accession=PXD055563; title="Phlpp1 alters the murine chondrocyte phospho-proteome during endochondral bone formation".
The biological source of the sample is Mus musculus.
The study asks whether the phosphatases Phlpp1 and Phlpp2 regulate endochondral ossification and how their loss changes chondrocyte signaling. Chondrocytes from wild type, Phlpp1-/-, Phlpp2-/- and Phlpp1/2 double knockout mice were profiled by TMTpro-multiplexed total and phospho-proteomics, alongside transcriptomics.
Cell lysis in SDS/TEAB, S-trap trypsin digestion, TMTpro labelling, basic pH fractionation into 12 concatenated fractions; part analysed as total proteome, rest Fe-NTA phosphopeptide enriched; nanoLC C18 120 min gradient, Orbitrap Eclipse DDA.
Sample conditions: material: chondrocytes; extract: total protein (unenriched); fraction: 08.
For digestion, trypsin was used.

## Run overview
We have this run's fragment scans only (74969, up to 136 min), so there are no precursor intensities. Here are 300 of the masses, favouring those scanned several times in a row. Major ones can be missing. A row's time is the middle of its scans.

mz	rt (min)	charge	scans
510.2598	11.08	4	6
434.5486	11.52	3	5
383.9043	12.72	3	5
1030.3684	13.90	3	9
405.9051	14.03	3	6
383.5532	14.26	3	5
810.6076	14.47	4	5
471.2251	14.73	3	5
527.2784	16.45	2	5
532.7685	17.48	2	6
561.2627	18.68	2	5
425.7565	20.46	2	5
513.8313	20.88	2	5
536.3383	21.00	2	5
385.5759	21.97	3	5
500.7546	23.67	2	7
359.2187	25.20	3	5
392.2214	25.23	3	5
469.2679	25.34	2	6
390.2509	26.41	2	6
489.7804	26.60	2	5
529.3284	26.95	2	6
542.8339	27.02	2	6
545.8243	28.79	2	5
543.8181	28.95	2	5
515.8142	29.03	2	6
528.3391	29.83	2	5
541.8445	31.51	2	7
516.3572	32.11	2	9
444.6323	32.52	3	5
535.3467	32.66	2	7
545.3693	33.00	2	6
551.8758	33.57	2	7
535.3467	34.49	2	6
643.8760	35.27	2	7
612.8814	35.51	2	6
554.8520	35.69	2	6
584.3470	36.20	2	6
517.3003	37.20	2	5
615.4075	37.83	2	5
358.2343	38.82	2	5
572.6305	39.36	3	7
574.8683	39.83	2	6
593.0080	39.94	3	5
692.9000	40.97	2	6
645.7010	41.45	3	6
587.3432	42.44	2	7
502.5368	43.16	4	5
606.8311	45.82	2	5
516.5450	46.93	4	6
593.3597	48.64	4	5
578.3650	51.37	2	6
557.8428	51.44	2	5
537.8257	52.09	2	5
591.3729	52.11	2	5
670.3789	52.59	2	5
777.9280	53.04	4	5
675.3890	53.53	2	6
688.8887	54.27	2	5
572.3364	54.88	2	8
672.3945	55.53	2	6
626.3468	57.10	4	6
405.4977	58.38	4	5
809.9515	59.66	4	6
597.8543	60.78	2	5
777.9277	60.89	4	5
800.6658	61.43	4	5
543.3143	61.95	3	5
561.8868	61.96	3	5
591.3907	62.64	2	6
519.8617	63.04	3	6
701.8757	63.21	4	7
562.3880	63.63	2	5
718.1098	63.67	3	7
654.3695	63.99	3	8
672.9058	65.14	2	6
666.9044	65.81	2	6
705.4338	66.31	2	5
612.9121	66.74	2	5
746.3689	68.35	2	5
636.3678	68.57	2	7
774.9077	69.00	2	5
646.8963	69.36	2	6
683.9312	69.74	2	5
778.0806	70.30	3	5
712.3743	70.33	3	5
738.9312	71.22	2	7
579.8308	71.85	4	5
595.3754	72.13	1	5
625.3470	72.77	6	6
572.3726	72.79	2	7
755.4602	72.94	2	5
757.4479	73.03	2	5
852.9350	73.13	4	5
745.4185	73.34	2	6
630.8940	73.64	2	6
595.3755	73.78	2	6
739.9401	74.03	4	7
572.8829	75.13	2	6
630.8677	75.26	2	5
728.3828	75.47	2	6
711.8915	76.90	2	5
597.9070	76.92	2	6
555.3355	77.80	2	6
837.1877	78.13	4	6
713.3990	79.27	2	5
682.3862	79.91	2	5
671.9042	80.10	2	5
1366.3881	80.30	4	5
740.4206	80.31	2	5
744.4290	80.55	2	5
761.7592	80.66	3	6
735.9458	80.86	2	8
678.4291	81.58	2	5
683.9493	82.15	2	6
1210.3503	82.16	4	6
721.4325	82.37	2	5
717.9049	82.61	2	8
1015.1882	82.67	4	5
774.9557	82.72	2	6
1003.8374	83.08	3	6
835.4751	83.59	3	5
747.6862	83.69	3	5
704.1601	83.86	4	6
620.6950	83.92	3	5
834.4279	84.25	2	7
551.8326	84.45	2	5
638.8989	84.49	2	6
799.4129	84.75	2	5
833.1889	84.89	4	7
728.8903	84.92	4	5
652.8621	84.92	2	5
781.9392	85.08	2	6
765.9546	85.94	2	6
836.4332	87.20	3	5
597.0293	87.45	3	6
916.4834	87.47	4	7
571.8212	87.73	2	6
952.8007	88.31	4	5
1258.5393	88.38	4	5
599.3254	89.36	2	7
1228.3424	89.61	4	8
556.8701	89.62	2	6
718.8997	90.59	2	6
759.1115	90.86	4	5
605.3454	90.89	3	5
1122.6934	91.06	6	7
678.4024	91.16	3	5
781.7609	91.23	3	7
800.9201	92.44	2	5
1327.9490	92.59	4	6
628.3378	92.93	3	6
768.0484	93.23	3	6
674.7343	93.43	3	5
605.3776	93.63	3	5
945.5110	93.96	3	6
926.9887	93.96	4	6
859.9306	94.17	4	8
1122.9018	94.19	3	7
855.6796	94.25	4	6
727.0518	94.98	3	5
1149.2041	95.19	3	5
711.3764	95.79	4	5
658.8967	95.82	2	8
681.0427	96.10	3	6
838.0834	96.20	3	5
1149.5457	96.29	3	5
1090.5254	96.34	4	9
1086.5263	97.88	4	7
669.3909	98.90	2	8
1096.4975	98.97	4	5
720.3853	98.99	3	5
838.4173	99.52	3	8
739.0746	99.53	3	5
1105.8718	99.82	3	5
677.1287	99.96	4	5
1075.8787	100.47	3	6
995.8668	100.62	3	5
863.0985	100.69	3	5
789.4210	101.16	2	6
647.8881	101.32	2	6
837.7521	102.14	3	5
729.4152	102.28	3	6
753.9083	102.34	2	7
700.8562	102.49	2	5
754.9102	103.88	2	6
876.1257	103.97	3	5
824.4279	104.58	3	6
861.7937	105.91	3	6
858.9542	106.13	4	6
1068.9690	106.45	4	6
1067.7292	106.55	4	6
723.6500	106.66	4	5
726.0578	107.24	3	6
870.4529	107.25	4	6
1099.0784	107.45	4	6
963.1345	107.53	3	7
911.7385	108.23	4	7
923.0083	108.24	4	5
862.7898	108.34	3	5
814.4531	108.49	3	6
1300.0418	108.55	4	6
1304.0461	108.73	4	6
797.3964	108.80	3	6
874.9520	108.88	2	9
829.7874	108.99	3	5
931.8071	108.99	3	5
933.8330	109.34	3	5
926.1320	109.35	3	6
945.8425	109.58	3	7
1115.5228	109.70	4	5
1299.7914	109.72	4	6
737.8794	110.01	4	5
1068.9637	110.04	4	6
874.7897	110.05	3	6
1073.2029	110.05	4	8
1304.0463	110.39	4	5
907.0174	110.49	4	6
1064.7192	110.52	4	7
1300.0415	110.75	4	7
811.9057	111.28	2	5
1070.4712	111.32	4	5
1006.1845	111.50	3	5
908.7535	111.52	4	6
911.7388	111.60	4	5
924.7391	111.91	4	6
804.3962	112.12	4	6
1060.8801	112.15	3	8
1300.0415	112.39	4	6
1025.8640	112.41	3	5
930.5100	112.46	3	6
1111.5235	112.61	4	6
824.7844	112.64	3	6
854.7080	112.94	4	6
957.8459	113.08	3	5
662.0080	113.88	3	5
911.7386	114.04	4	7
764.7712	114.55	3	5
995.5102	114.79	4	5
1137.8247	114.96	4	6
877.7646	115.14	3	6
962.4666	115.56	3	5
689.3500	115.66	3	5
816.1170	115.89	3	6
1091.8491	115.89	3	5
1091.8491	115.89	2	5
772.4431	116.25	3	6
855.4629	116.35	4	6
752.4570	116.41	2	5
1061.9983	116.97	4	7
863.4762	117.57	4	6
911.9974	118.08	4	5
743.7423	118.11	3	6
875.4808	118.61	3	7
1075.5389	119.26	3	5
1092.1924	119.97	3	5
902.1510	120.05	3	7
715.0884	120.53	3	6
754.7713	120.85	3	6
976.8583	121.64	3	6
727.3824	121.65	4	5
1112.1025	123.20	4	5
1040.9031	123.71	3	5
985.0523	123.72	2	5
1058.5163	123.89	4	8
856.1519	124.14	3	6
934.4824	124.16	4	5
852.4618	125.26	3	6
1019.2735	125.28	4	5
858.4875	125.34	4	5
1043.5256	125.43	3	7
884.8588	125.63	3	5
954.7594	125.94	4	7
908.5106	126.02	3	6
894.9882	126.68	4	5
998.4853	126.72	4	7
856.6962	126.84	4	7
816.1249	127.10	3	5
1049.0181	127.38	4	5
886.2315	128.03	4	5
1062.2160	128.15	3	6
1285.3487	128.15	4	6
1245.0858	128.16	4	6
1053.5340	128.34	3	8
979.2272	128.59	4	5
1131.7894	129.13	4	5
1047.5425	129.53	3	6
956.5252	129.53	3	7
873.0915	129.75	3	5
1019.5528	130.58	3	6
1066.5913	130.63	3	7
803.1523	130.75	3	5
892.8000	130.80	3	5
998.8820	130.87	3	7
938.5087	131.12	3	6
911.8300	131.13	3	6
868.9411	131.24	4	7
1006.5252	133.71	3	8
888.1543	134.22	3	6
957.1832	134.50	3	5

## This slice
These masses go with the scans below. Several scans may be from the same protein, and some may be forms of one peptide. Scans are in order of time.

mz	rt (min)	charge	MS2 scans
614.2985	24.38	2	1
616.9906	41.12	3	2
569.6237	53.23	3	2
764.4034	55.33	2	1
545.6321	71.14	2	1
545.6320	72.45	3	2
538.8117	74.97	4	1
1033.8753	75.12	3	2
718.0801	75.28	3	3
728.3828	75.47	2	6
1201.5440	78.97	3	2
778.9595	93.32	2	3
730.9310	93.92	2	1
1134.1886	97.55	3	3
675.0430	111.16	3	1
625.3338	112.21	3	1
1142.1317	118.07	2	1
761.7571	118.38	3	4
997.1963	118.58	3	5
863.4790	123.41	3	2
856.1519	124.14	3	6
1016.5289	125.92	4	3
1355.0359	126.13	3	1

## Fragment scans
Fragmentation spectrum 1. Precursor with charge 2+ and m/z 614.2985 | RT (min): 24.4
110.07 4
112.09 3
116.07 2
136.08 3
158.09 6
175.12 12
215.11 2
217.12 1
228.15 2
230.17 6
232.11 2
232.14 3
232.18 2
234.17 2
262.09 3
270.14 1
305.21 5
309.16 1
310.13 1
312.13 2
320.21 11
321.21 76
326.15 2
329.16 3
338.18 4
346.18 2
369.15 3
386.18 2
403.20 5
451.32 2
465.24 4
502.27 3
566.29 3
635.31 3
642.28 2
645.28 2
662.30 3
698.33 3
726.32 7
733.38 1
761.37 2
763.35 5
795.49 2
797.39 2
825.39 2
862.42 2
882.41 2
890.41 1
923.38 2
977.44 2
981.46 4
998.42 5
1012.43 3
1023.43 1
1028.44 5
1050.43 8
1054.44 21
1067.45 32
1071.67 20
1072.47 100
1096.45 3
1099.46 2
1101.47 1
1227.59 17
Sequences that fit:
* (tmtpro)-C(cam)TC(cam)VGNGR [99%]
Source protein: Fibronectin (Fn1, P11276)
Fragment ions: 1227.59 [parent], 175.12 [y1], 726.32 [b3], 158.09 [y1-NH3], 403.20 [y4], 763.35 [y7], 305.21 [whole tag], 465.24 [b1], 329.16 [y3-NH3], 566.29 [b2], 502.27 [y5], 698.33 [a3], 232.14 [y2], 662.30 [y6], 112.09 [imm(R-NH3)], 215.11 [y2-NH3], 882.41 [b5], 386.18 [y4-NH3], 645.28 [y6-NH3], 346.18 [y3], 825.39 [b4], 797.39 [a4]

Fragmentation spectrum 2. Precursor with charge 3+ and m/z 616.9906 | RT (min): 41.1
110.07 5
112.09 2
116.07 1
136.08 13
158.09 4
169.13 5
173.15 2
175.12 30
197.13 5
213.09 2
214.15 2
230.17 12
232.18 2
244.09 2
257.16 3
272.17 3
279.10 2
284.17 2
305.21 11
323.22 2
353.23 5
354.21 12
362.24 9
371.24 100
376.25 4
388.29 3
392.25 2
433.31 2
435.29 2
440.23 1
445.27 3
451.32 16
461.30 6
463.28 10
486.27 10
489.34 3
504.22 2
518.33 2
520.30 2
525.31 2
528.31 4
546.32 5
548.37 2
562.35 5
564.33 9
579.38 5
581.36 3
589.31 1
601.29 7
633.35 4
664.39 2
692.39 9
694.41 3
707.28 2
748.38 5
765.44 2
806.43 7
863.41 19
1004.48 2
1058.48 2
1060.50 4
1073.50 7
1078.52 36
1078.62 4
Sequences that fit:
* (tmtpro)-GTTQNYDADQK(tmtpro) [99%]
Source protein: Fibronectin (Fn1, P11276)
Fragment ions: 451.32 [y1], 136.08 [imm(Y)], 305.21 [whole tag], 463.28 [b2], 362.24 [b1], 692.39 [b4], 564.33 [b3], 806.43 [b5], 579.38 [y2], 546.32 [b3-H2O], 562.35 [y2-NH3], 445.27 [b2-H2O], 694.41 [y3], 664.39 [a4], 765.44 [y4], 435.29 [a2], 433.31 [y1-H2O]

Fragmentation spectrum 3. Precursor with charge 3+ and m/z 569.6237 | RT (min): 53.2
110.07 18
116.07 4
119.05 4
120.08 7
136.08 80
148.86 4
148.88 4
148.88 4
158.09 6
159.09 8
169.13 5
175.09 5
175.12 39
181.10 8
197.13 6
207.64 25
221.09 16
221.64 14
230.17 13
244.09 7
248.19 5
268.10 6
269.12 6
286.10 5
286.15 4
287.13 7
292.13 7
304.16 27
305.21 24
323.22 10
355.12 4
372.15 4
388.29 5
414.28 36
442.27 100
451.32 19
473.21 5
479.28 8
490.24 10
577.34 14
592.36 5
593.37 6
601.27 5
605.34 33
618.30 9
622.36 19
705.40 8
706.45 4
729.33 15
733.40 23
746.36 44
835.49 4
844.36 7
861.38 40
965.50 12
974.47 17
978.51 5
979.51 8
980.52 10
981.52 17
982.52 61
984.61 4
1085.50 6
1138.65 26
Sequences that fit:
* (tmtpro)-HYQIN(deam)QQWER [99%]
Source protein: Fibronectin (Fn1, P11276)
Fragment ions: 442.27 [b1], 136.08 [imm(Y)], 746.36 [y5], 861.38 [y6], 175.12 [y1], 414.28 [a1], 605.34 [b2], 304.16 [y2], 305.21 [whole tag], 733.40 [b3], 110.07 [imm(H)], 974.47 [y7], 729.33 [y5-NH3], 221.64 [b1²⁺], 577.34 [a2], 490.24 [y3], 618.30 [y4], 159.09 [imm(W)], 705.40 [a3], 292.13 [YQ internal], 287.13 [y2-NH3], 244.09 [N(deam)Q internal], 844.36 [y6-NH3], 1085.50 [y8-NH3], 158.09 [y1-NH3], 601.27 [y4-NH3], 473.21 [y3-NH3], 286.15 [y2-H2O], 372.15 [N(deam)QQ internal]

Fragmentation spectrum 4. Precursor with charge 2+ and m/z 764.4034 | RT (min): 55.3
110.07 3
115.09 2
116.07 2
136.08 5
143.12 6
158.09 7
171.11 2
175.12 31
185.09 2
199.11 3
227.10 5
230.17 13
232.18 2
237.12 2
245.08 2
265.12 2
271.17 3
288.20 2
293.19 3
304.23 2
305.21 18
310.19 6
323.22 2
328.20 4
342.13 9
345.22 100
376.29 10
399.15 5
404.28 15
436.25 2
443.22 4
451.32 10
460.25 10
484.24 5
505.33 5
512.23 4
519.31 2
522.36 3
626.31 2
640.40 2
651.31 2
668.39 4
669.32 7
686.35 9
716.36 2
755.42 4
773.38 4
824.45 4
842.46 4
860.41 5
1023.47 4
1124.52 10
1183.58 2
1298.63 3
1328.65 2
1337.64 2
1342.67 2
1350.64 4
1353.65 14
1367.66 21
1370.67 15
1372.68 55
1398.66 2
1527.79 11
Sequences that fit:
* (tmtpro)-VTYSSPEDGIR [99%]
Source protein: Fibronectin (Fn1, P11276)
Fragment ions: 345.22 [y3], 175.12 [y1], 305.21 [whole tag], 404.28 [b1], 1527.79 [parent], 460.25 [y4], 376.29 [a1], 1124.52 [y10], 686.35 [y6], 342.13 [PED internal], 158.09 [y1-NH3], 669.32 [y6-NH3], 143.12 [GI-CO internal], 505.33 [b2], 399.15 [PEDG internal], 227.10 [PE internal], 860.41 [y8], 136.08 [imm(Y)], 842.46 [b5], 668.39 [b3], 443.22 [y4-NH3], 773.38 [y7], 824.45 [b5-H2O], 328.20 [y3-NH3], 1023.47 [y9], 512.23 [y9²⁺], 755.42 [b4], 271.17 [y2-NH3], 199.11 [PE-CO internal], 171.11 [GI internal], 237.12 [TY-CO internal], 1183.58 [b8], 640.40 [a3], 245.08 [ED internal], 185.09 [SP internal], 265.12 [TY internal], 288.20 [y2]

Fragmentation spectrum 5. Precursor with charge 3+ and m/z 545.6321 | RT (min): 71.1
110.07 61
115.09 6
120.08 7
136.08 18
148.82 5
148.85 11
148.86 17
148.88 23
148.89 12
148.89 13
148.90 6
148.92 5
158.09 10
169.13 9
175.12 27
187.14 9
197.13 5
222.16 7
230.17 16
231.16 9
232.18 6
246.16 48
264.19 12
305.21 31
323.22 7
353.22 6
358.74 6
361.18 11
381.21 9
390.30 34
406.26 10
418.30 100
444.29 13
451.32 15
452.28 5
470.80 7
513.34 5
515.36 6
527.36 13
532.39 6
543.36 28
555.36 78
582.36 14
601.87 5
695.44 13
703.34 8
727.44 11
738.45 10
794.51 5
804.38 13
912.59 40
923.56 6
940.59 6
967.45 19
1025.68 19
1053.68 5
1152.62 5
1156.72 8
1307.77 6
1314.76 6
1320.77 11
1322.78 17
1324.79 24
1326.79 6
Sequences that fit:
* (tmtpro)-IHLYTLNDN(deam)AR [99%]
Source protein: Fibronectin (Fn1, P11276)
Fragment ions: 418.30 [b1], 555.36 [b2], 110.07 [imm(H)], 246.16 [y2], 390.30 [a1], 305.21 [whole tag], 175.12 [y1], 967.45 [y8], 136.08 [imm(Y)], 804.38 [y7], 527.36 [a2], 361.18 [y3], 158.09 [y1-NH3], 703.34 [y6]

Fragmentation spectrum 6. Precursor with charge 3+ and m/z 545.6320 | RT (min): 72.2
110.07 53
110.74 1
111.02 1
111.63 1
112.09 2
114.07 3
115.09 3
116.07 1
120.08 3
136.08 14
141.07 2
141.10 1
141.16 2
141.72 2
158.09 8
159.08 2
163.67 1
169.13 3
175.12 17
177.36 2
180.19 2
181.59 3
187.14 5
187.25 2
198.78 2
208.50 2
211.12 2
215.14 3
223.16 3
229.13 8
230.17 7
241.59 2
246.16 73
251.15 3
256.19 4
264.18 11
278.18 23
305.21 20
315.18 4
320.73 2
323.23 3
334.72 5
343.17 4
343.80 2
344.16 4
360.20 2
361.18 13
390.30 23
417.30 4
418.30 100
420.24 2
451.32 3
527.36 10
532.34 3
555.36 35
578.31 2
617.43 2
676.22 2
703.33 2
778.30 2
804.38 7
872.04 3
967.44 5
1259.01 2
Same precursor as scan 5. Recurring here: scan 5's b1, b2, y1, y2, y3, y6, y7 and y8.
Sequences that fit:
* (tmtpro)-IHLYTLNDN(deam)AR [99%]
Source protein: Fibronectin (Fn1, P11276)
Fragment ions: 418.30 [b1], 246.16 [y2], 110.07 [imm(H)], 555.36 [b2], 390.30 [a1], 278.18 [b2²⁺], 305.21 [whole tag], 175.12 [y1], 136.08 [imm(Y)], 361.18 [y3], 527.36 [a2], 229.13 [y2-NH3], 158.09 [y1-NH3], 804.38 [y7], 187.14 [TL-CO internal], 334.72 [b3²⁺], 967.44 [y8], 344.16 [y3-NH3], 343.17 [y3-H2O], 251.15 [HL internal], 223.16 [HL-CO internal], 215.14 [TL internal], 112.09 [imm(R-NH3)], 703.33 [y6]

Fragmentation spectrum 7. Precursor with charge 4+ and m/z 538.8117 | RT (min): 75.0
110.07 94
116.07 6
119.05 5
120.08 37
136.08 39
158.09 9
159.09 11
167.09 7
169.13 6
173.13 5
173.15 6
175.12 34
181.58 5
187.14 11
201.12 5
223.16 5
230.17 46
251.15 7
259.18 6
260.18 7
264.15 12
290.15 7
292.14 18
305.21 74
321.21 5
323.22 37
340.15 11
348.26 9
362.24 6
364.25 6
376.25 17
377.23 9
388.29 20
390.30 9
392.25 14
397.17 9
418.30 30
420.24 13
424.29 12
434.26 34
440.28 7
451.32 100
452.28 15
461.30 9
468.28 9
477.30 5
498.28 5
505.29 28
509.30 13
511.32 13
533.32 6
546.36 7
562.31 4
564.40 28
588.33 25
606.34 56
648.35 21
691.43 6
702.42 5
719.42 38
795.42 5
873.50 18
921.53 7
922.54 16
Sequences that fit:
* (tmtpro)-EATIPGHLNSYTIK(tmtpro) [99%]
Source protein: Fibronectin (Fn1, P11276)
Fragment ions: 451.32 [y1], 110.07 [imm(H)], 305.21 [whole tag], 606.34 [b3], 136.08 [imm(Y)], 719.42 [b4], 434.26 [b1], 505.29 [b2], 564.40 [y2], 588.33 [b3-H2O], 873.50 [b6], 292.14 [PGH internal], 251.15 [HL internal], 691.43 [a4], 477.30 [a2], 223.16 [HL-CO internal]

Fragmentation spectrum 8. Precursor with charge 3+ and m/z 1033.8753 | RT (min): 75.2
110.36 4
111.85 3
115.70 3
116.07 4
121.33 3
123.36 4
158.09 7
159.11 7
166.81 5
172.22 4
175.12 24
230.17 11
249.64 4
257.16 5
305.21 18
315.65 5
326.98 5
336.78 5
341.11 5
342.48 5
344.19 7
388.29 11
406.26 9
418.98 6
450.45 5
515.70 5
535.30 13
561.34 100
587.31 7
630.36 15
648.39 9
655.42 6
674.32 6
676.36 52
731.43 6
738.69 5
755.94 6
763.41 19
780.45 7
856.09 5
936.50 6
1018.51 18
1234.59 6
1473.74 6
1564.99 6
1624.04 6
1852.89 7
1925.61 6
Sequences that fit:
* (tmtpro)-TEIDK(tmtpro)PSQMQVTDVQDN(deam)SISVR [90%]
Source protein: Fibronectin (Fn1, P11276)
Fragment ions: 561.34 [y5], 676.36 [y6], 175.12 [y1], 763.41 [b4], 1018.51 [y9], 305.21 [whole tag], 535.30 [b2], 648.39 [b3], 406.26 [b1], 344.19 [y3-NH3], 158.09 [y1-NH3], 1234.59 [y11], 257.16 [y2-NH3]

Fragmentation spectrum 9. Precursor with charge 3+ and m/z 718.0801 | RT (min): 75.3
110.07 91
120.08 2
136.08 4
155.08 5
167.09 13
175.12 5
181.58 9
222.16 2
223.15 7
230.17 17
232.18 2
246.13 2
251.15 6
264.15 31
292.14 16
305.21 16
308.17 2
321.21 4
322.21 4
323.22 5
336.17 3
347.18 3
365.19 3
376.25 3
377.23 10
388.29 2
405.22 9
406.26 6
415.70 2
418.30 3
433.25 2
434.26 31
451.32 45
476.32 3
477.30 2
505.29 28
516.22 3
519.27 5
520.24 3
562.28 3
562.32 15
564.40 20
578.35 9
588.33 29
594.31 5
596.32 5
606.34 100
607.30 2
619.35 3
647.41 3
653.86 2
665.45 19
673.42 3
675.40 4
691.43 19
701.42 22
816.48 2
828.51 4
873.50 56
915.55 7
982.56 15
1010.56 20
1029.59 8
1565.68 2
Same neutral mass as scan 7, at another charge and at about the same time. Shared peaks include scan 7's b1, b2, b3, b6, y1 and y2.
Sequences that fit:
* (tmtpro)-EATIPGHLNSYTIK(tmtpro) [99%]
Source protein: Fibronectin (Fn1, P11276)
Fragment ions: 606.34 [b3], 110.07 [imm(H)], 873.50 [b6], 451.32 [y1], 434.26 [b1], 588.33 [b3-H2O], 505.29 [b2], 701.42 [b4-H2O], 564.40 [y2], 1010.56 [b7], 665.45 [y3], 292.14 [PGH internal], 305.21 [whole tag], 982.56 [a7], 578.35 [a3], 405.22 [IPGH internal], 1029.59 [y6], 915.55 [y5], 223.15 [HL-CO internal], 251.15 [HL internal], 406.26 [a1], 519.27 [PGHLN internal], 155.08 [PG internal], 136.08 [imm(Y)], 828.51 [y4], 619.35 [b9²⁺], 365.19 [HLN internal], 653.86 [b10-H2O²⁺], 816.48 [b5], 308.17 [GHL internal], 477.30 [a2]

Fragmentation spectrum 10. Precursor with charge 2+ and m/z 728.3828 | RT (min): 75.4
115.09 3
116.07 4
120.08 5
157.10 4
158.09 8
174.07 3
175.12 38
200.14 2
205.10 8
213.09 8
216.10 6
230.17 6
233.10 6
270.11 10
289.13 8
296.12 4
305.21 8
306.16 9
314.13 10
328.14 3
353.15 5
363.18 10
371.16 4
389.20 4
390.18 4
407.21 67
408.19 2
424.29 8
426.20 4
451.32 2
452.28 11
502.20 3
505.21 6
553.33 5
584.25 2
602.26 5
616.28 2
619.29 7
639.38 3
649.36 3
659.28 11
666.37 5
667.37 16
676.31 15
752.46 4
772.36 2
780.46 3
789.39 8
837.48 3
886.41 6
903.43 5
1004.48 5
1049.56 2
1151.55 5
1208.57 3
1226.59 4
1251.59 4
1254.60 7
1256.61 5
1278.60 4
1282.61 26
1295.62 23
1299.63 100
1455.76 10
Sequences that fit:
* (tmtpro)-FTNIGPDTMR [99%]
Source protein: Fibronectin (Fn1, P11276)
Fragment ions: 407.21 [y3], 175.12 [y1], 667.37 [b3], 676.31 [y6], 659.28 [y6-NH3], 452.28 [b1], 270.11 [GPD internal], 1455.76 [parent], 314.13 [PDT internal], 306.16 [y2], 789.39 [y7], 213.09 [PD internal], 158.09 [y1-NH3], 205.10 [TM-CO internal], 424.29 [a1], 305.21 [whole tag], 289.13 [y2-NH3], 619.29 [y5], 886.41 [y8-NH3], 505.21 [y4-NH3], 233.10 [TM internal], 216.10 [TN internal], 602.26 [y5-NH3], 120.08 [imm(F)], 553.33 [b2], 1004.48 [y9], 903.43 [y8], 296.12 [PDT-H2O internal], 371.16 [GPDT internal], 389.20 [y3-H2O], 752.46 [a4], 390.18 [y3-NH3], 780.46 [b4], 837.48 [b5], 649.36 [b3-H2O], 639.38 [a3], 772.36 [y7-NH3], 1049.56 [b7]

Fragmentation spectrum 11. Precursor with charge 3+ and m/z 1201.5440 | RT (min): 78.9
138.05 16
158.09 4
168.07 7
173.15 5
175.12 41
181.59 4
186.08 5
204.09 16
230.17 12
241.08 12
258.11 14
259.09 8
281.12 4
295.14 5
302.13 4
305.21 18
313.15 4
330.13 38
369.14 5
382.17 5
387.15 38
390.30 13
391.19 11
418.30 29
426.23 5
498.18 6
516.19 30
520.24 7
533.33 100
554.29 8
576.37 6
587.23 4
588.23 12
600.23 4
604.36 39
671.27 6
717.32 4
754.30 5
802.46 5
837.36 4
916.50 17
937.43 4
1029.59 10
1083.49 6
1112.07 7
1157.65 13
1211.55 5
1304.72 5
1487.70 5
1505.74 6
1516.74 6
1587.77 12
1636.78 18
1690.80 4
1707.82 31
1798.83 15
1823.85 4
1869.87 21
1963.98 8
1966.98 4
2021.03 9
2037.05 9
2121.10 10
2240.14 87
Sequences that fit:
* (tmtpro)-LDAPTNLQFVNETDR, glycosylated (about 1566 Da of glycan, composition uncertain) [90%]
Source protein: Fibronectin (Fn1, P11276)
Fragment ions: 533.33 [b2], 2240.14 [Y1], 175.12 [y1], 604.36 [b3], 418.30 [b1], 305.21 [whole tag], 916.50 [b6], 138.05 [ox HexNAc fragment], 204.09 [ox HexNAc], 390.30 [a1], 1157.65 [b8], 391.19 [y3], 1029.59 [b7], 2037.05 [Y0], 554.29 [PTNLQ internal], 520.24 [y4], 168.07 [ox HexNAc-2H2O], 576.37 [a3], 426.23 [PTNL internal], 295.14 [PTN-H2O internal], 186.08 [ox HexNAc-H2O], 1487.70 [y13-NH3], 1304.72 [b9], 802.46 [b5], 158.09 [y1-NH3], 313.15 [PTN internal]

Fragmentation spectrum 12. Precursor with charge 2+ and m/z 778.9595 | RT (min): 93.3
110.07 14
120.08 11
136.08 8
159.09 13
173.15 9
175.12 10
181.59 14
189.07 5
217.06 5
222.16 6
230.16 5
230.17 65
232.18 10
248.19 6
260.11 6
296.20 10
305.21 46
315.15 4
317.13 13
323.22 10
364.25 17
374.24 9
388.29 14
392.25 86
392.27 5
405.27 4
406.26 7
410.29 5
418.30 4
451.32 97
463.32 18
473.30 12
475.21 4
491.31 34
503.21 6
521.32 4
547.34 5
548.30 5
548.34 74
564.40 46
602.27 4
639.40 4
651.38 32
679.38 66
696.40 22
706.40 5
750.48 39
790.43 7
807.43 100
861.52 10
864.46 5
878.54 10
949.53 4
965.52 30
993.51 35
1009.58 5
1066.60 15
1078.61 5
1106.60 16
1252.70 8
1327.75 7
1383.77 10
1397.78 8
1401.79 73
Sequences that fit:
* (tmtpro)-SVGMQWLK(tmtpro) [99%]
Source protein: Fibronectin (Fn1, P11276)
Fragment ions: 807.43 [b5], 451.32 [y1], 392.25 [b1], 548.34 [b3], 679.38 [b4], 305.21 [whole tag], 564.40 [y2], 750.48 [y3], 993.51 [b6], 491.31 [b2], 651.38 [a4], 965.52 [a6], 463.32 [a2], 364.25 [a1], 1106.60 [b7], 1066.60 [y6], 159.09 [imm(W)], 317.13 [GMQ internal], 473.30 [b2-H2O], 861.52 [y4-NH3], 878.54 [y4], 503.21 [GMQW internal], 260.11 [MQ internal], 1009.58 [y5], 189.07 [GM internal], 1078.61 [a7], 315.15 [QW internal]

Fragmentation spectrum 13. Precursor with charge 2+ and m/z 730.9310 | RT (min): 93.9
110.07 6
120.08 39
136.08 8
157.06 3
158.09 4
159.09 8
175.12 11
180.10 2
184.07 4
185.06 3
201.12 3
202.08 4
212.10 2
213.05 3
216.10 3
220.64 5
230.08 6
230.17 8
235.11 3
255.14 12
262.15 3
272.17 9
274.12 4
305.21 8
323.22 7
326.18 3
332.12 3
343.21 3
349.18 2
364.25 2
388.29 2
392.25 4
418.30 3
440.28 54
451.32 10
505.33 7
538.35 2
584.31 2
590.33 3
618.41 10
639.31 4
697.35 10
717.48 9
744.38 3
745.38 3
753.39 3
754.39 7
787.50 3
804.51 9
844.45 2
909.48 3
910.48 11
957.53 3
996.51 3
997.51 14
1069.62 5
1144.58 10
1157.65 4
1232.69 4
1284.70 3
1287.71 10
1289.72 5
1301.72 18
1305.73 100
Sequences that fit:
* (tmtpro)-SLLVSWQAPR [99%]
Source protein: Fibronectin (Fn1, P11276)
Fragment ions: 255.14 [y2-NH3], 175.12 [y1], 618.41 [b3], 804.51 [b5], 272.17 [y2], 717.48 [b4], 305.21 [whole tag], 159.09 [imm(W)], 505.33 [b2], 1069.62 [y9], 392.25 [b1], 158.09 [y1-NH3], 744.38 [y6], 326.18 [y3-NH3], 343.21 [y3], 364.25 [a1]

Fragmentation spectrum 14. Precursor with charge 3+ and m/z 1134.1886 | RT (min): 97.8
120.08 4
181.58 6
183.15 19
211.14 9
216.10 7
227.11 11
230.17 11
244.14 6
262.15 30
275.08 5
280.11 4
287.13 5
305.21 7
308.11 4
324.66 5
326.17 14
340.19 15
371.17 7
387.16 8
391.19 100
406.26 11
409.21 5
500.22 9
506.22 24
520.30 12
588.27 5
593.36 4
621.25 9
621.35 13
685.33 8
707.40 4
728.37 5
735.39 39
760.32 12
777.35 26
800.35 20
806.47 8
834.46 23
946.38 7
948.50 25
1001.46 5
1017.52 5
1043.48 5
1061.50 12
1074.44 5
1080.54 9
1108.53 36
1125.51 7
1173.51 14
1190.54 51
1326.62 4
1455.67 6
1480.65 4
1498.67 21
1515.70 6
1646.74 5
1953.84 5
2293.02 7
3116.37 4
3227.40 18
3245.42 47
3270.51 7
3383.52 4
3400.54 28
Sequences that fit:
* (tmtpro)-TNTNVNC(cam)PIEC(cam)FMPLDVQADRDDSRE [99%]
Source protein: Fibronectin (Fn1, P11276)
Fragment ions: 391.19 [y3], 1190.54 [y10], 735.39 [b4], 1108.53 [b7], 3400.54 [parent], 777.35 [y6], 948.50 [b6], 506.22 [y4], 834.46 [b5], 1498.67 [y13-NH3], 183.15 [PI-CO internal], 340.19 [PIE internal], 1173.51 [y10-NH3], 326.17 [PLD internal], 621.35 [b3], 520.30 [b2], 760.32 [y6-NH3], 406.26 [b1], 211.14 [PI internal], 621.25 [y5], 500.22 [C(cam)PIE internal], 1080.54 [a7], 806.47 [a5], 387.16 [DRD internal], 216.10 [NT internal], 371.17 [C(cam)PI internal], 305.21 [whole tag], 2293.02 [y19], 946.38 [y8-NH3], 1515.70 [y13], 244.14 [SR internal], 287.13 [y2-NH3], 1074.44 [y9-NH3], 275.08 [NC(cam) internal], 1953.84 [y16], 1646.74 [y14], 308.11 [C(cam)F internal], 120.08 [imm(F)], 707.40 [a4], 280.11 [C(cam)F-CO internal], 593.36 [a3]

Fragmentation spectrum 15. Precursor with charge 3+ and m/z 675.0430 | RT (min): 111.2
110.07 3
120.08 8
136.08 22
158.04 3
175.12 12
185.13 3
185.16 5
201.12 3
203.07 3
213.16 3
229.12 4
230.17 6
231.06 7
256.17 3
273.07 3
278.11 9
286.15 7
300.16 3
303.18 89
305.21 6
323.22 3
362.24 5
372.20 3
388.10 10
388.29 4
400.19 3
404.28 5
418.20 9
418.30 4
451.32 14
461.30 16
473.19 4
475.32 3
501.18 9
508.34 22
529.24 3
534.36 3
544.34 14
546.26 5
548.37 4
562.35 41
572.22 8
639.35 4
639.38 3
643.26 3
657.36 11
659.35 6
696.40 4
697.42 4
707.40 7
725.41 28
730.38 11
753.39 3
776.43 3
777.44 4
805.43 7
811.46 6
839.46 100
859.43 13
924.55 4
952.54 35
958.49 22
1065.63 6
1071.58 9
Sequences that fit:
* (tmtpro)-GVTYNIIVEALQN(deam)QR [99%]
Source protein: Fibronectin (Fn1, P11276)
Fragment ions: 839.46 [b5], 303.18 [y2], 562.35 [b3], 952.54 [b6], 725.41 [b4], 958.49 [y8], 136.08 [imm(Y)], 461.30 [b2], 544.34 [b3-H2O], 859.43 [y7], 175.12 [y1], 730.38 [y6], 418.20 [y3], 278.11 [YN internal], 1071.58 [y9], 707.40 [b4-H2O], 286.15 [y2-NH3], 305.21 [whole tag], 1065.63 [b7], 811.46 [a5], 659.35 [y5], 546.26 [y4], 362.24 [b1], 185.16 [IV-CO internal], 229.12 [VE internal], 924.55 [a6], 697.42 [a4], 300.16 [VEA internal], 213.16 [IV internal], 201.12 [VT internal], 529.24 [y4-NH3], 185.13 [AL internal], 534.36 [a3], 400.19 [y3-H2O]

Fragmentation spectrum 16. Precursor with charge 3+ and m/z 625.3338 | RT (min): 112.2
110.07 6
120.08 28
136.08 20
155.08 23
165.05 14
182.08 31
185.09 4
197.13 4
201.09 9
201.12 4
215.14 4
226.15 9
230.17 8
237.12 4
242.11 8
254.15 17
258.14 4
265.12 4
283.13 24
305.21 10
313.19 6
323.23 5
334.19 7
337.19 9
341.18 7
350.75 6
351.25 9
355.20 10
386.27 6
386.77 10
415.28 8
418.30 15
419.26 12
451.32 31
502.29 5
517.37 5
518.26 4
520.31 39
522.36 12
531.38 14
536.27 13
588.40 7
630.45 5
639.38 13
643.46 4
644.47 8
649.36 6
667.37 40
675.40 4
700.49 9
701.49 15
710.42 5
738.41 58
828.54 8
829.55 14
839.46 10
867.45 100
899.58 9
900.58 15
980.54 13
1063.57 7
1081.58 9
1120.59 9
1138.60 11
Sequences that fit:
* (tmtpro)-NTFAEITGLSPGVTY [99%]
Source protein: Fibronectin (Fn1, P11276)
Fragment ions: 867.45 [b5], 738.41 [b4], 667.37 [b3], 520.31 [b2], 182.08 [y1], 120.08 [imm(F)], 283.13 [y2], 155.08 [PG internal], 136.08 [imm(Y)], 254.15 [PGV internal], 536.27 [y5], 980.54 [b6], 639.38 [a3], 419.26 [b1], 1138.60 [b8], 839.46 [a5], 305.21 [whole tag], 355.20 [GLSP internal], 1081.58 [b7], 201.09 [AE internal], 1120.59 [b8-H2O], 242.11 [SPG internal], 341.18 [SPGV internal], 1063.57 [b7-H2O], 649.36 [b3-H2O], 502.29 [b2-H2O], 710.42 [a4], 258.14 [GLS internal], 215.14 [IT internal], 201.12 [LS internal], 265.12 [y2-H2O], 518.26 [y5-H2O], 185.09 [SP internal], 197.13 [IT-H2O internal]

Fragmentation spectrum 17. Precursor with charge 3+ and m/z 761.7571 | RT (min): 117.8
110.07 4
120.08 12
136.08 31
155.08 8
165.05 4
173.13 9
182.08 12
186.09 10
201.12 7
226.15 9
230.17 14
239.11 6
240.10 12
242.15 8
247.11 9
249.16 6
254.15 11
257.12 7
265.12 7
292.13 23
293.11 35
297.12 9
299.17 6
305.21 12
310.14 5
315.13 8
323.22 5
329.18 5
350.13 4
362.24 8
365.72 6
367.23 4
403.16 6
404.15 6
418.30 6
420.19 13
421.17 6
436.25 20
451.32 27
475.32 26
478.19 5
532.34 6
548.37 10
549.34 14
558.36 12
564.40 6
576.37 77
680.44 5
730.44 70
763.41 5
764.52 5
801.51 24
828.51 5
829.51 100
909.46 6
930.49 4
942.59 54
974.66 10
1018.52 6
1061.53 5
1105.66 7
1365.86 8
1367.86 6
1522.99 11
Sequences that fit:
* (tmtpro)-GLTPGVIYEGQLISIQQY [99%]
Source protein: Fibronectin (Fn1, P11276)
Fragment ions: 829.51 [b6], 576.37 [b3], 730.44 [b5], 942.59 [b7], 293.11 [y2-NH3], 136.08 [imm(Y)], 475.32 [b2], 801.51 [a6], 292.13 [y2-H2O], 420.19 [y3-H2O], 182.08 [y1], 305.21 [whole tag], 558.36 [b3-H2O], 254.15 [PGV internal], 548.37 [a3], 186.09 [GQ internal], 173.13 [IS-CO internal], 297.12 [EGQ-H2O internal], 155.08 [PG internal], 242.15 [QL internal], 315.13 [EGQ internal], 362.24 [b1], 1105.66 [b8], 257.12 [QQ internal], 201.12 [IS internal], 421.17 [y3-NH3], 299.17 [GQL internal], 329.18 [SIQ internal], 310.14 [y2], 478.19 [YEGQ internal], 350.13 [YEG internal], 367.23 [PGVI internal]

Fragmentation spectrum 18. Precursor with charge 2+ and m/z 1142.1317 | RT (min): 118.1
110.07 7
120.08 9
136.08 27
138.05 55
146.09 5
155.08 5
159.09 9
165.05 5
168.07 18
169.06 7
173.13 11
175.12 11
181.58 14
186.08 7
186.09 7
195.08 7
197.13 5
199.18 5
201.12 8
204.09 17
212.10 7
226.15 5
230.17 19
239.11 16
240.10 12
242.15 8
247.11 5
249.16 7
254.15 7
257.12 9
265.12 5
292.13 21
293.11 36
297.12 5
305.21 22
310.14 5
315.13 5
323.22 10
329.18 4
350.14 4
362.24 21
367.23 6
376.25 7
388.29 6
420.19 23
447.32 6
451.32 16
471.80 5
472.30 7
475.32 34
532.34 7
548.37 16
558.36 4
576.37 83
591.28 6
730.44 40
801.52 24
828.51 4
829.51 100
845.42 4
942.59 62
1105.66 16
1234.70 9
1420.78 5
Same neutral mass as scan 17, at another charge and at about the same time. Recurring here: that scan's b1, b2, b3, b5, b6, b7, b8 and y2.
Sequences that fit:
* (tmtpro)-GLTPGVIYEGQLISIQQY [99%]
Source protein: Fibronectin (Fn1, P11276)
Fragment ions: 829.51 [b6], 576.37 [b3], 942.59 [b7], 730.44 [b5], 293.11 [y2-NH3], 475.32 [b2], 136.08 [imm(Y)], 801.52 [a6], 420.19 [y3-H2O], 305.21 [whole tag], 292.13 [y2-H2O], 362.24 [b1], 548.37 [a3], 1105.66 [b8], 173.13 [IS-CO internal], 257.12 [QQ internal], 1234.70 [b9], 201.12 [IS internal], 242.15 [QL internal], 254.15 [PGV internal], 186.09 [GQ internal], 447.32 [a2], 367.23 [PGVI internal], 315.13 [EGQ internal], 155.08 [PG internal], 310.14 [y2], 297.12 [EGQ-H2O internal], 350.14 [YEG internal], 329.18 [SIQ internal], 558.36 [b3-H2O]

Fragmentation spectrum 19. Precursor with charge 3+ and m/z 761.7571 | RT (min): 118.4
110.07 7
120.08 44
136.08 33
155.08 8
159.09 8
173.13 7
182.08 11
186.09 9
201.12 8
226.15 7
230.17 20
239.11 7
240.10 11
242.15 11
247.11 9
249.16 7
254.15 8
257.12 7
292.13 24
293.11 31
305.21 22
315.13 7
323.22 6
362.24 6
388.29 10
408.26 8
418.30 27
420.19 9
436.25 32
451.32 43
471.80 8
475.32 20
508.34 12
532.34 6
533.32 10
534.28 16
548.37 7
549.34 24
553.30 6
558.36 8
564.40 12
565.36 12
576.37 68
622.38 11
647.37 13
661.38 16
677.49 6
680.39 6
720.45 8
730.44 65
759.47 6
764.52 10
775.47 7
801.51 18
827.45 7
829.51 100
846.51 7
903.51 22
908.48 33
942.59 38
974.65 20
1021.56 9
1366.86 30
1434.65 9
Same precursor as scan 17. The peaks in common include scan 17's b1, b2, b3, b5, b6, b7 and y1.
Sequences that fit:
* (tmtpro)-GLTPGVIYEGQLISIQQY [90%]
Source protein: Fibronectin (Fn1, P11276)
Fragment ions: 829.51 [b6], 576.37 [b3], 730.44 [b5], 942.59 [b7], 136.08 [imm(Y)], 293.11 [y2-NH3], 292.13 [y2-H2O], 305.21 [whole tag], 475.32 [b2], 801.51 [a6], 182.08 [y1], 420.19 [y3-H2O], 254.15 [PGV internal], 558.36 [b3-H2O], 548.37 [a3], 315.13 [EGQ internal], 362.24 [b1]

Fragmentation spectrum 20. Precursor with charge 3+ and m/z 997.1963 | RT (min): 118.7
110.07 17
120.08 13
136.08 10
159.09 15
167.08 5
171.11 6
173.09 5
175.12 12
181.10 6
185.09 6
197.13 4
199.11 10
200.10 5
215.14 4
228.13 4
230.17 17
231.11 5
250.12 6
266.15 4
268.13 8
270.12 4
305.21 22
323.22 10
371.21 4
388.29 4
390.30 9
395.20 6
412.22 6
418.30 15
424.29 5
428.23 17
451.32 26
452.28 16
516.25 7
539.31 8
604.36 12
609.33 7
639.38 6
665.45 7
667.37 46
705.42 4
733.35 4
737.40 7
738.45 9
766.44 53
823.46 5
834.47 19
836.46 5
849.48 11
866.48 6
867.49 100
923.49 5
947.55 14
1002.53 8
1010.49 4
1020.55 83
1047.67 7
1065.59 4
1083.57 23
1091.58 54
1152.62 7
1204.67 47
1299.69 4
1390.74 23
Sequences that fit:
* (tmtpro)-FSQVTPTSFTAQWIAPSVQLTGYR [99%]
Source protein: Fibronectin (Fn1, P11276)
Fragment ions: 867.49 [b5], 1020.55 [y9], 1091.58 [y10], 766.44 [b4], 1204.67 [y11], 667.37 [b3], 1390.74 [y12], 305.21 [whole tag], 452.28 [b1], 159.09 [imm(W)], 120.08 [imm(F)], 175.12 [y1], 849.48 [b5-H2O], 199.11 [TP internal], 136.08 [imm(Y)], 738.45 [a4], 539.31 [b2], 1002.53 [y9-H2O], 609.33 [y5], 1152.62 [b8], 737.40 [y6], 171.11 [TP-CO internal], 395.20 [y3], 639.38 [a3], 181.10 [TP-H2O internal], 412.22 [PSVQ internal], 185.09 [PS internal], 923.49 [y8], 167.08 [PS-H2O internal], 836.46 [y7], 424.29 [a1], 200.10 [AQ internal], 173.09 [TA internal], 1299.69 [b9], 197.13 [LT-H2O internal], 1065.59 [b7], 228.13 [QV internal], 215.14 [LT internal]

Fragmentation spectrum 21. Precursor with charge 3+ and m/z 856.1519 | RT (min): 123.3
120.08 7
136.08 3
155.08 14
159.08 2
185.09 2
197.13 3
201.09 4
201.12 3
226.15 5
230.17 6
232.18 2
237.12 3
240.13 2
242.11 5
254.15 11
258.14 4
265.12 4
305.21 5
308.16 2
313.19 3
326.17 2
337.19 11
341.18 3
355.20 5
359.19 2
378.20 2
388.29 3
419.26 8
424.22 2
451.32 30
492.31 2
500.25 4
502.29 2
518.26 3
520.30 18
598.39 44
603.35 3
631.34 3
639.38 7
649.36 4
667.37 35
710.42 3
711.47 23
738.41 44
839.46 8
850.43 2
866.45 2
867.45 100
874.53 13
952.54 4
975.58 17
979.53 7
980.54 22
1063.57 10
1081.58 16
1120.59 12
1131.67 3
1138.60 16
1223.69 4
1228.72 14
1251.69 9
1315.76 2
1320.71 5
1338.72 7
Compared with scan 16, this peptide measures about 692.45 Da heavier. Recurring here: that scan's b1, b2, b3, b4, b5, b6, b7 and b8. Shifted by that mass: scan 16's y1 to 874.53 (y4 here), y2 to 975.58 (y5 here), y5 to 1228.72 (y8 here).
Sequences that fit:
* (tmtpro)-NTFAEITGLSPGVTYLFK(tmtpro) [99%]
Source protein: Fibronectin (Fn1, P11276)
Fragment ions: 867.45 [b5], 598.39 [y2], 738.41 [b4], 667.37 [b3], 451.32 [y1], 711.47 [y3], 980.54 [b6], 520.30 [b2], 975.58 [y5], 1081.58 [b7], 1138.60 [b8], 1228.72 [y8], 155.08 [PG internal], 874.53 [y4], 1120.59 [b8-H2O], 254.15 [PGV internal], 1063.57 [b7-H2O], 1251.69 [b9], 839.46 [a5], 419.26 [b1], 639.38 [a3], 1338.72 [b10], 120.08 [imm(F)], 1320.71 [b10-H2O], 242.11 [SPG internal], 355.20 [GLSP internal], 305.21 [whole tag], 201.09 [AE internal], 649.36 [b3-H2O], 258.14 [GLS internal], 952.54 [a6], 265.12 [TY internal], 1223.69 [a9], 518.26 [PGVTY internal], 136.08 [imm(Y)], 1131.67 [y7], 201.12 [LS internal], 237.12 [TY-CO internal], 341.18 [SPGV internal], 710.42 [a4], 631.34 [PGVTYL internal], 359.19 [TGLS internal], 378.20 [TYL internal], 1315.76 [y9], 502.29 [b2-H2O], 850.43 [b5-NH3], 159.08 [TG internal], 185.09 [SP internal], 424.22 [YLF internal], 492.31 [a2], 240.13 [GLS-H2O internal]

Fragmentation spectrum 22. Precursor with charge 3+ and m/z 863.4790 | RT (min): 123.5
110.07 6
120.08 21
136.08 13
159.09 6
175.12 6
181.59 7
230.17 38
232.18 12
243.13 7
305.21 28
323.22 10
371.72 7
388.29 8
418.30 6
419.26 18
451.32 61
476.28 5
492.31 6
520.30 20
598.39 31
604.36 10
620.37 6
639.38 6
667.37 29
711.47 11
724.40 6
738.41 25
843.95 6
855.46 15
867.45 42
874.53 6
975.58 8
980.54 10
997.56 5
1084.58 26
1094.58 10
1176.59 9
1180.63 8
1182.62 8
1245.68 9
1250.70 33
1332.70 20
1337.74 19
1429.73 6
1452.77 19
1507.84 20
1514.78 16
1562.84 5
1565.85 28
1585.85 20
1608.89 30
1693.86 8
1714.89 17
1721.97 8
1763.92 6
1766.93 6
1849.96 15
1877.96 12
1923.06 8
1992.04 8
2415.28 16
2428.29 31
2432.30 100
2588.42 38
Sequences that fit: unassigned

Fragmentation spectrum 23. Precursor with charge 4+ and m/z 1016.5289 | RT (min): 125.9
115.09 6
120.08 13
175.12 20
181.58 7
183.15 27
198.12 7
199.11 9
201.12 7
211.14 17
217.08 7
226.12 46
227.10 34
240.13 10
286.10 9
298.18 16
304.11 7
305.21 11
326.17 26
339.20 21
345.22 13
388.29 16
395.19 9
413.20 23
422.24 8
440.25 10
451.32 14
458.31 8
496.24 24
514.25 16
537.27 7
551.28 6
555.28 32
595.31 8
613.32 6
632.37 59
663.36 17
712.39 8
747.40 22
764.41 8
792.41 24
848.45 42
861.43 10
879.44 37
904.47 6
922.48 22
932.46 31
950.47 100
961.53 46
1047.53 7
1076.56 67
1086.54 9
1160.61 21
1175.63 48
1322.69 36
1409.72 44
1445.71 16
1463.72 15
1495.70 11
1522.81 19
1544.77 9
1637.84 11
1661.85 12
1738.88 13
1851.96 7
Sequences that fit:
* DDK(tmtpro)ESAPISDTVVPEVPQLTDLSFVDITDSSIGLR [99%]
Source protein: Fibronectin (Fn1, P11276)
Fragment ions: 950.47 [b6], 1076.56 [y10], 632.37 [y6], 1175.63 [y11], 226.12 [PQ internal], 961.53 [y9], 1409.72 [y13], 848.45 [y8], 879.44 [b5], 1322.69 [y12], 227.10 [PE internal], 555.28 [PQLTD internal], 932.46 [b6-H2O], 183.15 [PI-CO internal], 326.17 [VPE internal], 792.41 [b4], 413.20 [PISD internal], 747.40 [y7], 922.48 [a6], 339.20 [PQL internal], 1160.61 [b8], 175.12 [y1], 1522.81 [y14], 211.14 [PI internal], 663.36 [b3], 298.18 [PIS internal], 1445.71 [b11-H2O], 1463.72 [b11], 1738.88 [y16], 120.08 [imm(F)], 345.22 [y3], 1661.85 [b13], 1637.84 [y15], 305.21 [whole tag], 440.25 [PQLT internal], 861.43 [b5-H2O], 199.11 [PE-CO internal], 1544.77 [b12-H2O], 286.10 [SDT-H2O internal], 764.41 [a4], 458.31 [y4], 304.11 [SDT internal], 198.12 [PQ-CO internal], 1047.53 [b7], 1851.96 [y17], 201.12 [IS internal], 217.08 [ES internal], 551.28 [PEVPQ internal], 613.32 [PISDTV internal]

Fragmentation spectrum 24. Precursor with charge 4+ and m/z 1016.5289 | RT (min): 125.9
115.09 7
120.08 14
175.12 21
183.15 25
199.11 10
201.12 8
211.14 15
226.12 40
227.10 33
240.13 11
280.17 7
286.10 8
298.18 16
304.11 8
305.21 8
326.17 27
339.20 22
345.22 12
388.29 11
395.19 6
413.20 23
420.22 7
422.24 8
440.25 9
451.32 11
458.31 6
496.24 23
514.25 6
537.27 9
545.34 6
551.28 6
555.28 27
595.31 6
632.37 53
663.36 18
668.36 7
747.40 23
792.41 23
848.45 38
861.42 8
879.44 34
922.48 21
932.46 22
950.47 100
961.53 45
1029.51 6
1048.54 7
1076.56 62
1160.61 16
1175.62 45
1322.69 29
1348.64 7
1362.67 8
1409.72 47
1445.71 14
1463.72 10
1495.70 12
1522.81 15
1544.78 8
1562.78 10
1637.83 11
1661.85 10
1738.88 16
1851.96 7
Same precursor as scan 23 and at about the same time. Recurring here: that scan's y10, y11, y12, y13, y14, y15, y16 and y17.
Sequences that fit:
* DDK(tmtpro)ESAPISDTVVPEVPQLTDLSFVDITDSSIGLR [99%]
Source protein: Fibronectin (Fn1, P11276)
Fragment ions: 950.47 [b6], 1076.56 [y10], 632.37 [y6], 1409.72 [y13], 961.53 [y9], 1175.62 [y11], 226.12 [PQ internal], 848.45 [y8], 879.44 [b5], 227.10 [PE internal], 1322.69 [y12], 326.17 [VPE internal], 555.28 [PQLTD internal], 183.15 [PI-CO internal], 747.40 [y7], 413.20 [PISD internal], 792.41 [b4], 932.46 [b6-H2O], 339.20 [PQL internal], 175.12 [y1], 922.48 [a6], 663.36 [b3], 298.18 [PIS internal], 1738.88 [y16], 1160.61 [b8], 1522.81 [y14], 211.14 [PI internal], 1445.71 [b11-H2O], 120.08 [imm(F)], 345.22 [y3], 1637.83 [y15], 1463.72 [b11], 199.11 [PE-CO internal], 1661.85 [b13], 1562.78 [b12], 440.25 [PQLT internal], 861.42 [b5-H2O], 305.21 [whole tag], 1544.78 [b12-H2O], 304.11 [SDT internal], 201.12 [IS internal], 286.10 [SDT-H2O internal], 1362.67 [b10], 668.36 [PQLTDL internal], 1851.96 [y17], 280.17 [PIS-H2O internal], 545.34 [y5], 551.28 [PEVPQ internal], 458.31 [y4], 514.25 [PISDT internal], 1029.51 [b7-H2O]

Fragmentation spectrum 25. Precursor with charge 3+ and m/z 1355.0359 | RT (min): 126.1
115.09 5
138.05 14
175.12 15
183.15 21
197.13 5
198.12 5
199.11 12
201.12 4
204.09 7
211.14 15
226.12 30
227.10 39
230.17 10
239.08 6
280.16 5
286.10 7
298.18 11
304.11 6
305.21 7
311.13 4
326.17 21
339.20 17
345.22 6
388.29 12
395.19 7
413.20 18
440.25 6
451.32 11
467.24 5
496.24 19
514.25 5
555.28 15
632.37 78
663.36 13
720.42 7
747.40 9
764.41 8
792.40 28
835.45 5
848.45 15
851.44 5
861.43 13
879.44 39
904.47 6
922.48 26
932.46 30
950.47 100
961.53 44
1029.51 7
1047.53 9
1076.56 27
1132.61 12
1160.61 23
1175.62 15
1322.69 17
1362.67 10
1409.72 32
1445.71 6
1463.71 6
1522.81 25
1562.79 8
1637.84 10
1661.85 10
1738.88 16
The same neutral mass as scan 23, in a different charge state and at about the same time. Shared peaks include that scan's y9, y10, y11, y12, y13, y14, y15 and y16.
Sequences that fit:
* DDK(tmtpro)ESAPISDTVVPEVPQLTDLSFVDITDSSIGLR [99%]
Source protein: Fibronectin (Fn1, P11276)
Fragment ions: 950.47 [b6], 632.37 [y6], 961.53 [y9], 227.10 [PE internal], 879.44 [b5], 1409.72 [y13], 226.12 [PQ internal], 932.46 [b6-H2O], 792.40 [b4], 1076.56 [y10], 922.48 [a6], 1522.81 [y14], 1160.61 [b8], 183.15 [PI-CO internal], 326.17 [VPE internal], 413.20 [PISD internal], 1322.69 [y12], 339.20 [PQL internal], 1738.88 [y16], 848.45 [y8], 1175.62 [y11], 555.28 [PQLTD internal], 175.12 [y1], 211.14 [PI internal], 861.43 [b5-H2O], 663.36 [b3], 1132.61 [a8], 199.11 [PE-CO internal], 298.18 [PIS internal], 1661.85 [b13], 1637.84 [y15], 1362.67 [b10], 747.40 [y7], 1047.53 [b7], 1562.79 [b12], 764.41 [a4], 286.10 [SDT-H2O internal], 720.42 [K(tmtpro)ESA internal], 305.21 [whole tag], 1029.51 [b7-H2O], 1445.71 [b11-H2O], 304.11 [SDT internal], 440.25 [PQLT internal], 345.22 [y3], 1463.71 [b11], 851.44 [a5], 514.25 [PISDT internal], 280.16 [PIS-H2O internal], 197.13 [VP internal], 198.12 [PQ-CO internal], 201.12 [IS internal]

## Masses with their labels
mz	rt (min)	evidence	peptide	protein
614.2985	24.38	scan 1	(tmtpro)-C(cam)TC(cam)VGNGR	Fn1
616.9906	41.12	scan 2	(tmtpro)-GTTQNYDADQK(tmtpro)	Fn1
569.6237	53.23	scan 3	(tmtpro)-HYQIN(deam)QQWER	Fn1
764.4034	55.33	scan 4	(tmtpro)-VTYSSPEDGIR	Fn1
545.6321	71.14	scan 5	(tmtpro)-IHLYTLNDN(deam)AR	Fn1
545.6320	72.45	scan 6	(tmtpro)-IHLYTLNDN(deam)AR	Fn1
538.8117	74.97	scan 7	(tmtpro)-EATIPGHLNSYTIK(tmtpro)	Fn1
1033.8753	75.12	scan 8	(tmtpro)-TEIDK(tmtpro)PSQMQVTDVQDN(deam)SISVR	Fn1
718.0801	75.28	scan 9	(tmtpro)-EATIPGHLNSYTIK(tmtpro)	Fn1
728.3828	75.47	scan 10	(tmtpro)-FTNIGPDTMR	Fn1
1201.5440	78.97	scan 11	(tmtpro)-LDAPTNLQFVNETDR with an N-glycan of about 1566 Da, composition not settled	Fn1
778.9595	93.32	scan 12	(tmtpro)-SVGMQWLK(tmtpro)	Fn1
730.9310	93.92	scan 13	(tmtpro)-SLLVSWQAPR	Fn1
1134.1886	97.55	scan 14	(tmtpro)-TNTNVNC(cam)PIEC(cam)FMPLDVQADRDDSRE	Fn1
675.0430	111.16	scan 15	(tmtpro)-GVTYNIIVEALQN(deam)QR	Fn1
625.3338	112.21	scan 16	(tmtpro)-NTFAEITGLSPGVTY	Fn1
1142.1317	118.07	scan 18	(tmtpro)-GLTPGVIYEGQLISIQQY	Fn1
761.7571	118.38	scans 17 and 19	(tmtpro)-GLTPGVIYEGQLISIQQY	Fn1
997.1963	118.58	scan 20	(tmtpro)-FSQVTPTSFTAQWIAPSVQLTGYR	Fn1
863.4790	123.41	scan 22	unassigned	-
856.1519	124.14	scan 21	(tmtpro)-NTFAEITGLSPGVTYLFK(tmtpro)	Fn1
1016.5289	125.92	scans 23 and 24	DDK(tmtpro)ESAPISDTVVPEVPQLTDLSFVDITDSSIGLR	Fn1
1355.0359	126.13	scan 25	DDK(tmtpro)ESAPISDTVVPEVPQLTDLSFVDITDSSIGLR	Fn1

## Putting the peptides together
- Scans 1, 2, 3, 4, 5, 6, 7, 8, 9, 10, 11, 12, 13, 14, 15, 16, 17, 18, 19, 20, 21, 23, 24 and 25: 18 peptides of Fibronectin (Fn1, P11276). These scans cover residues 59-68, 317-324, 447-457, 496-503, 656-687, 958-975, 996-1010, 1251-1285, 1365-1374, 1630-1651, 1754-1764, 1820-1843, 1971-1981, 2008-2017, 2255-2269 and 2452-2477 of its 2477 residues.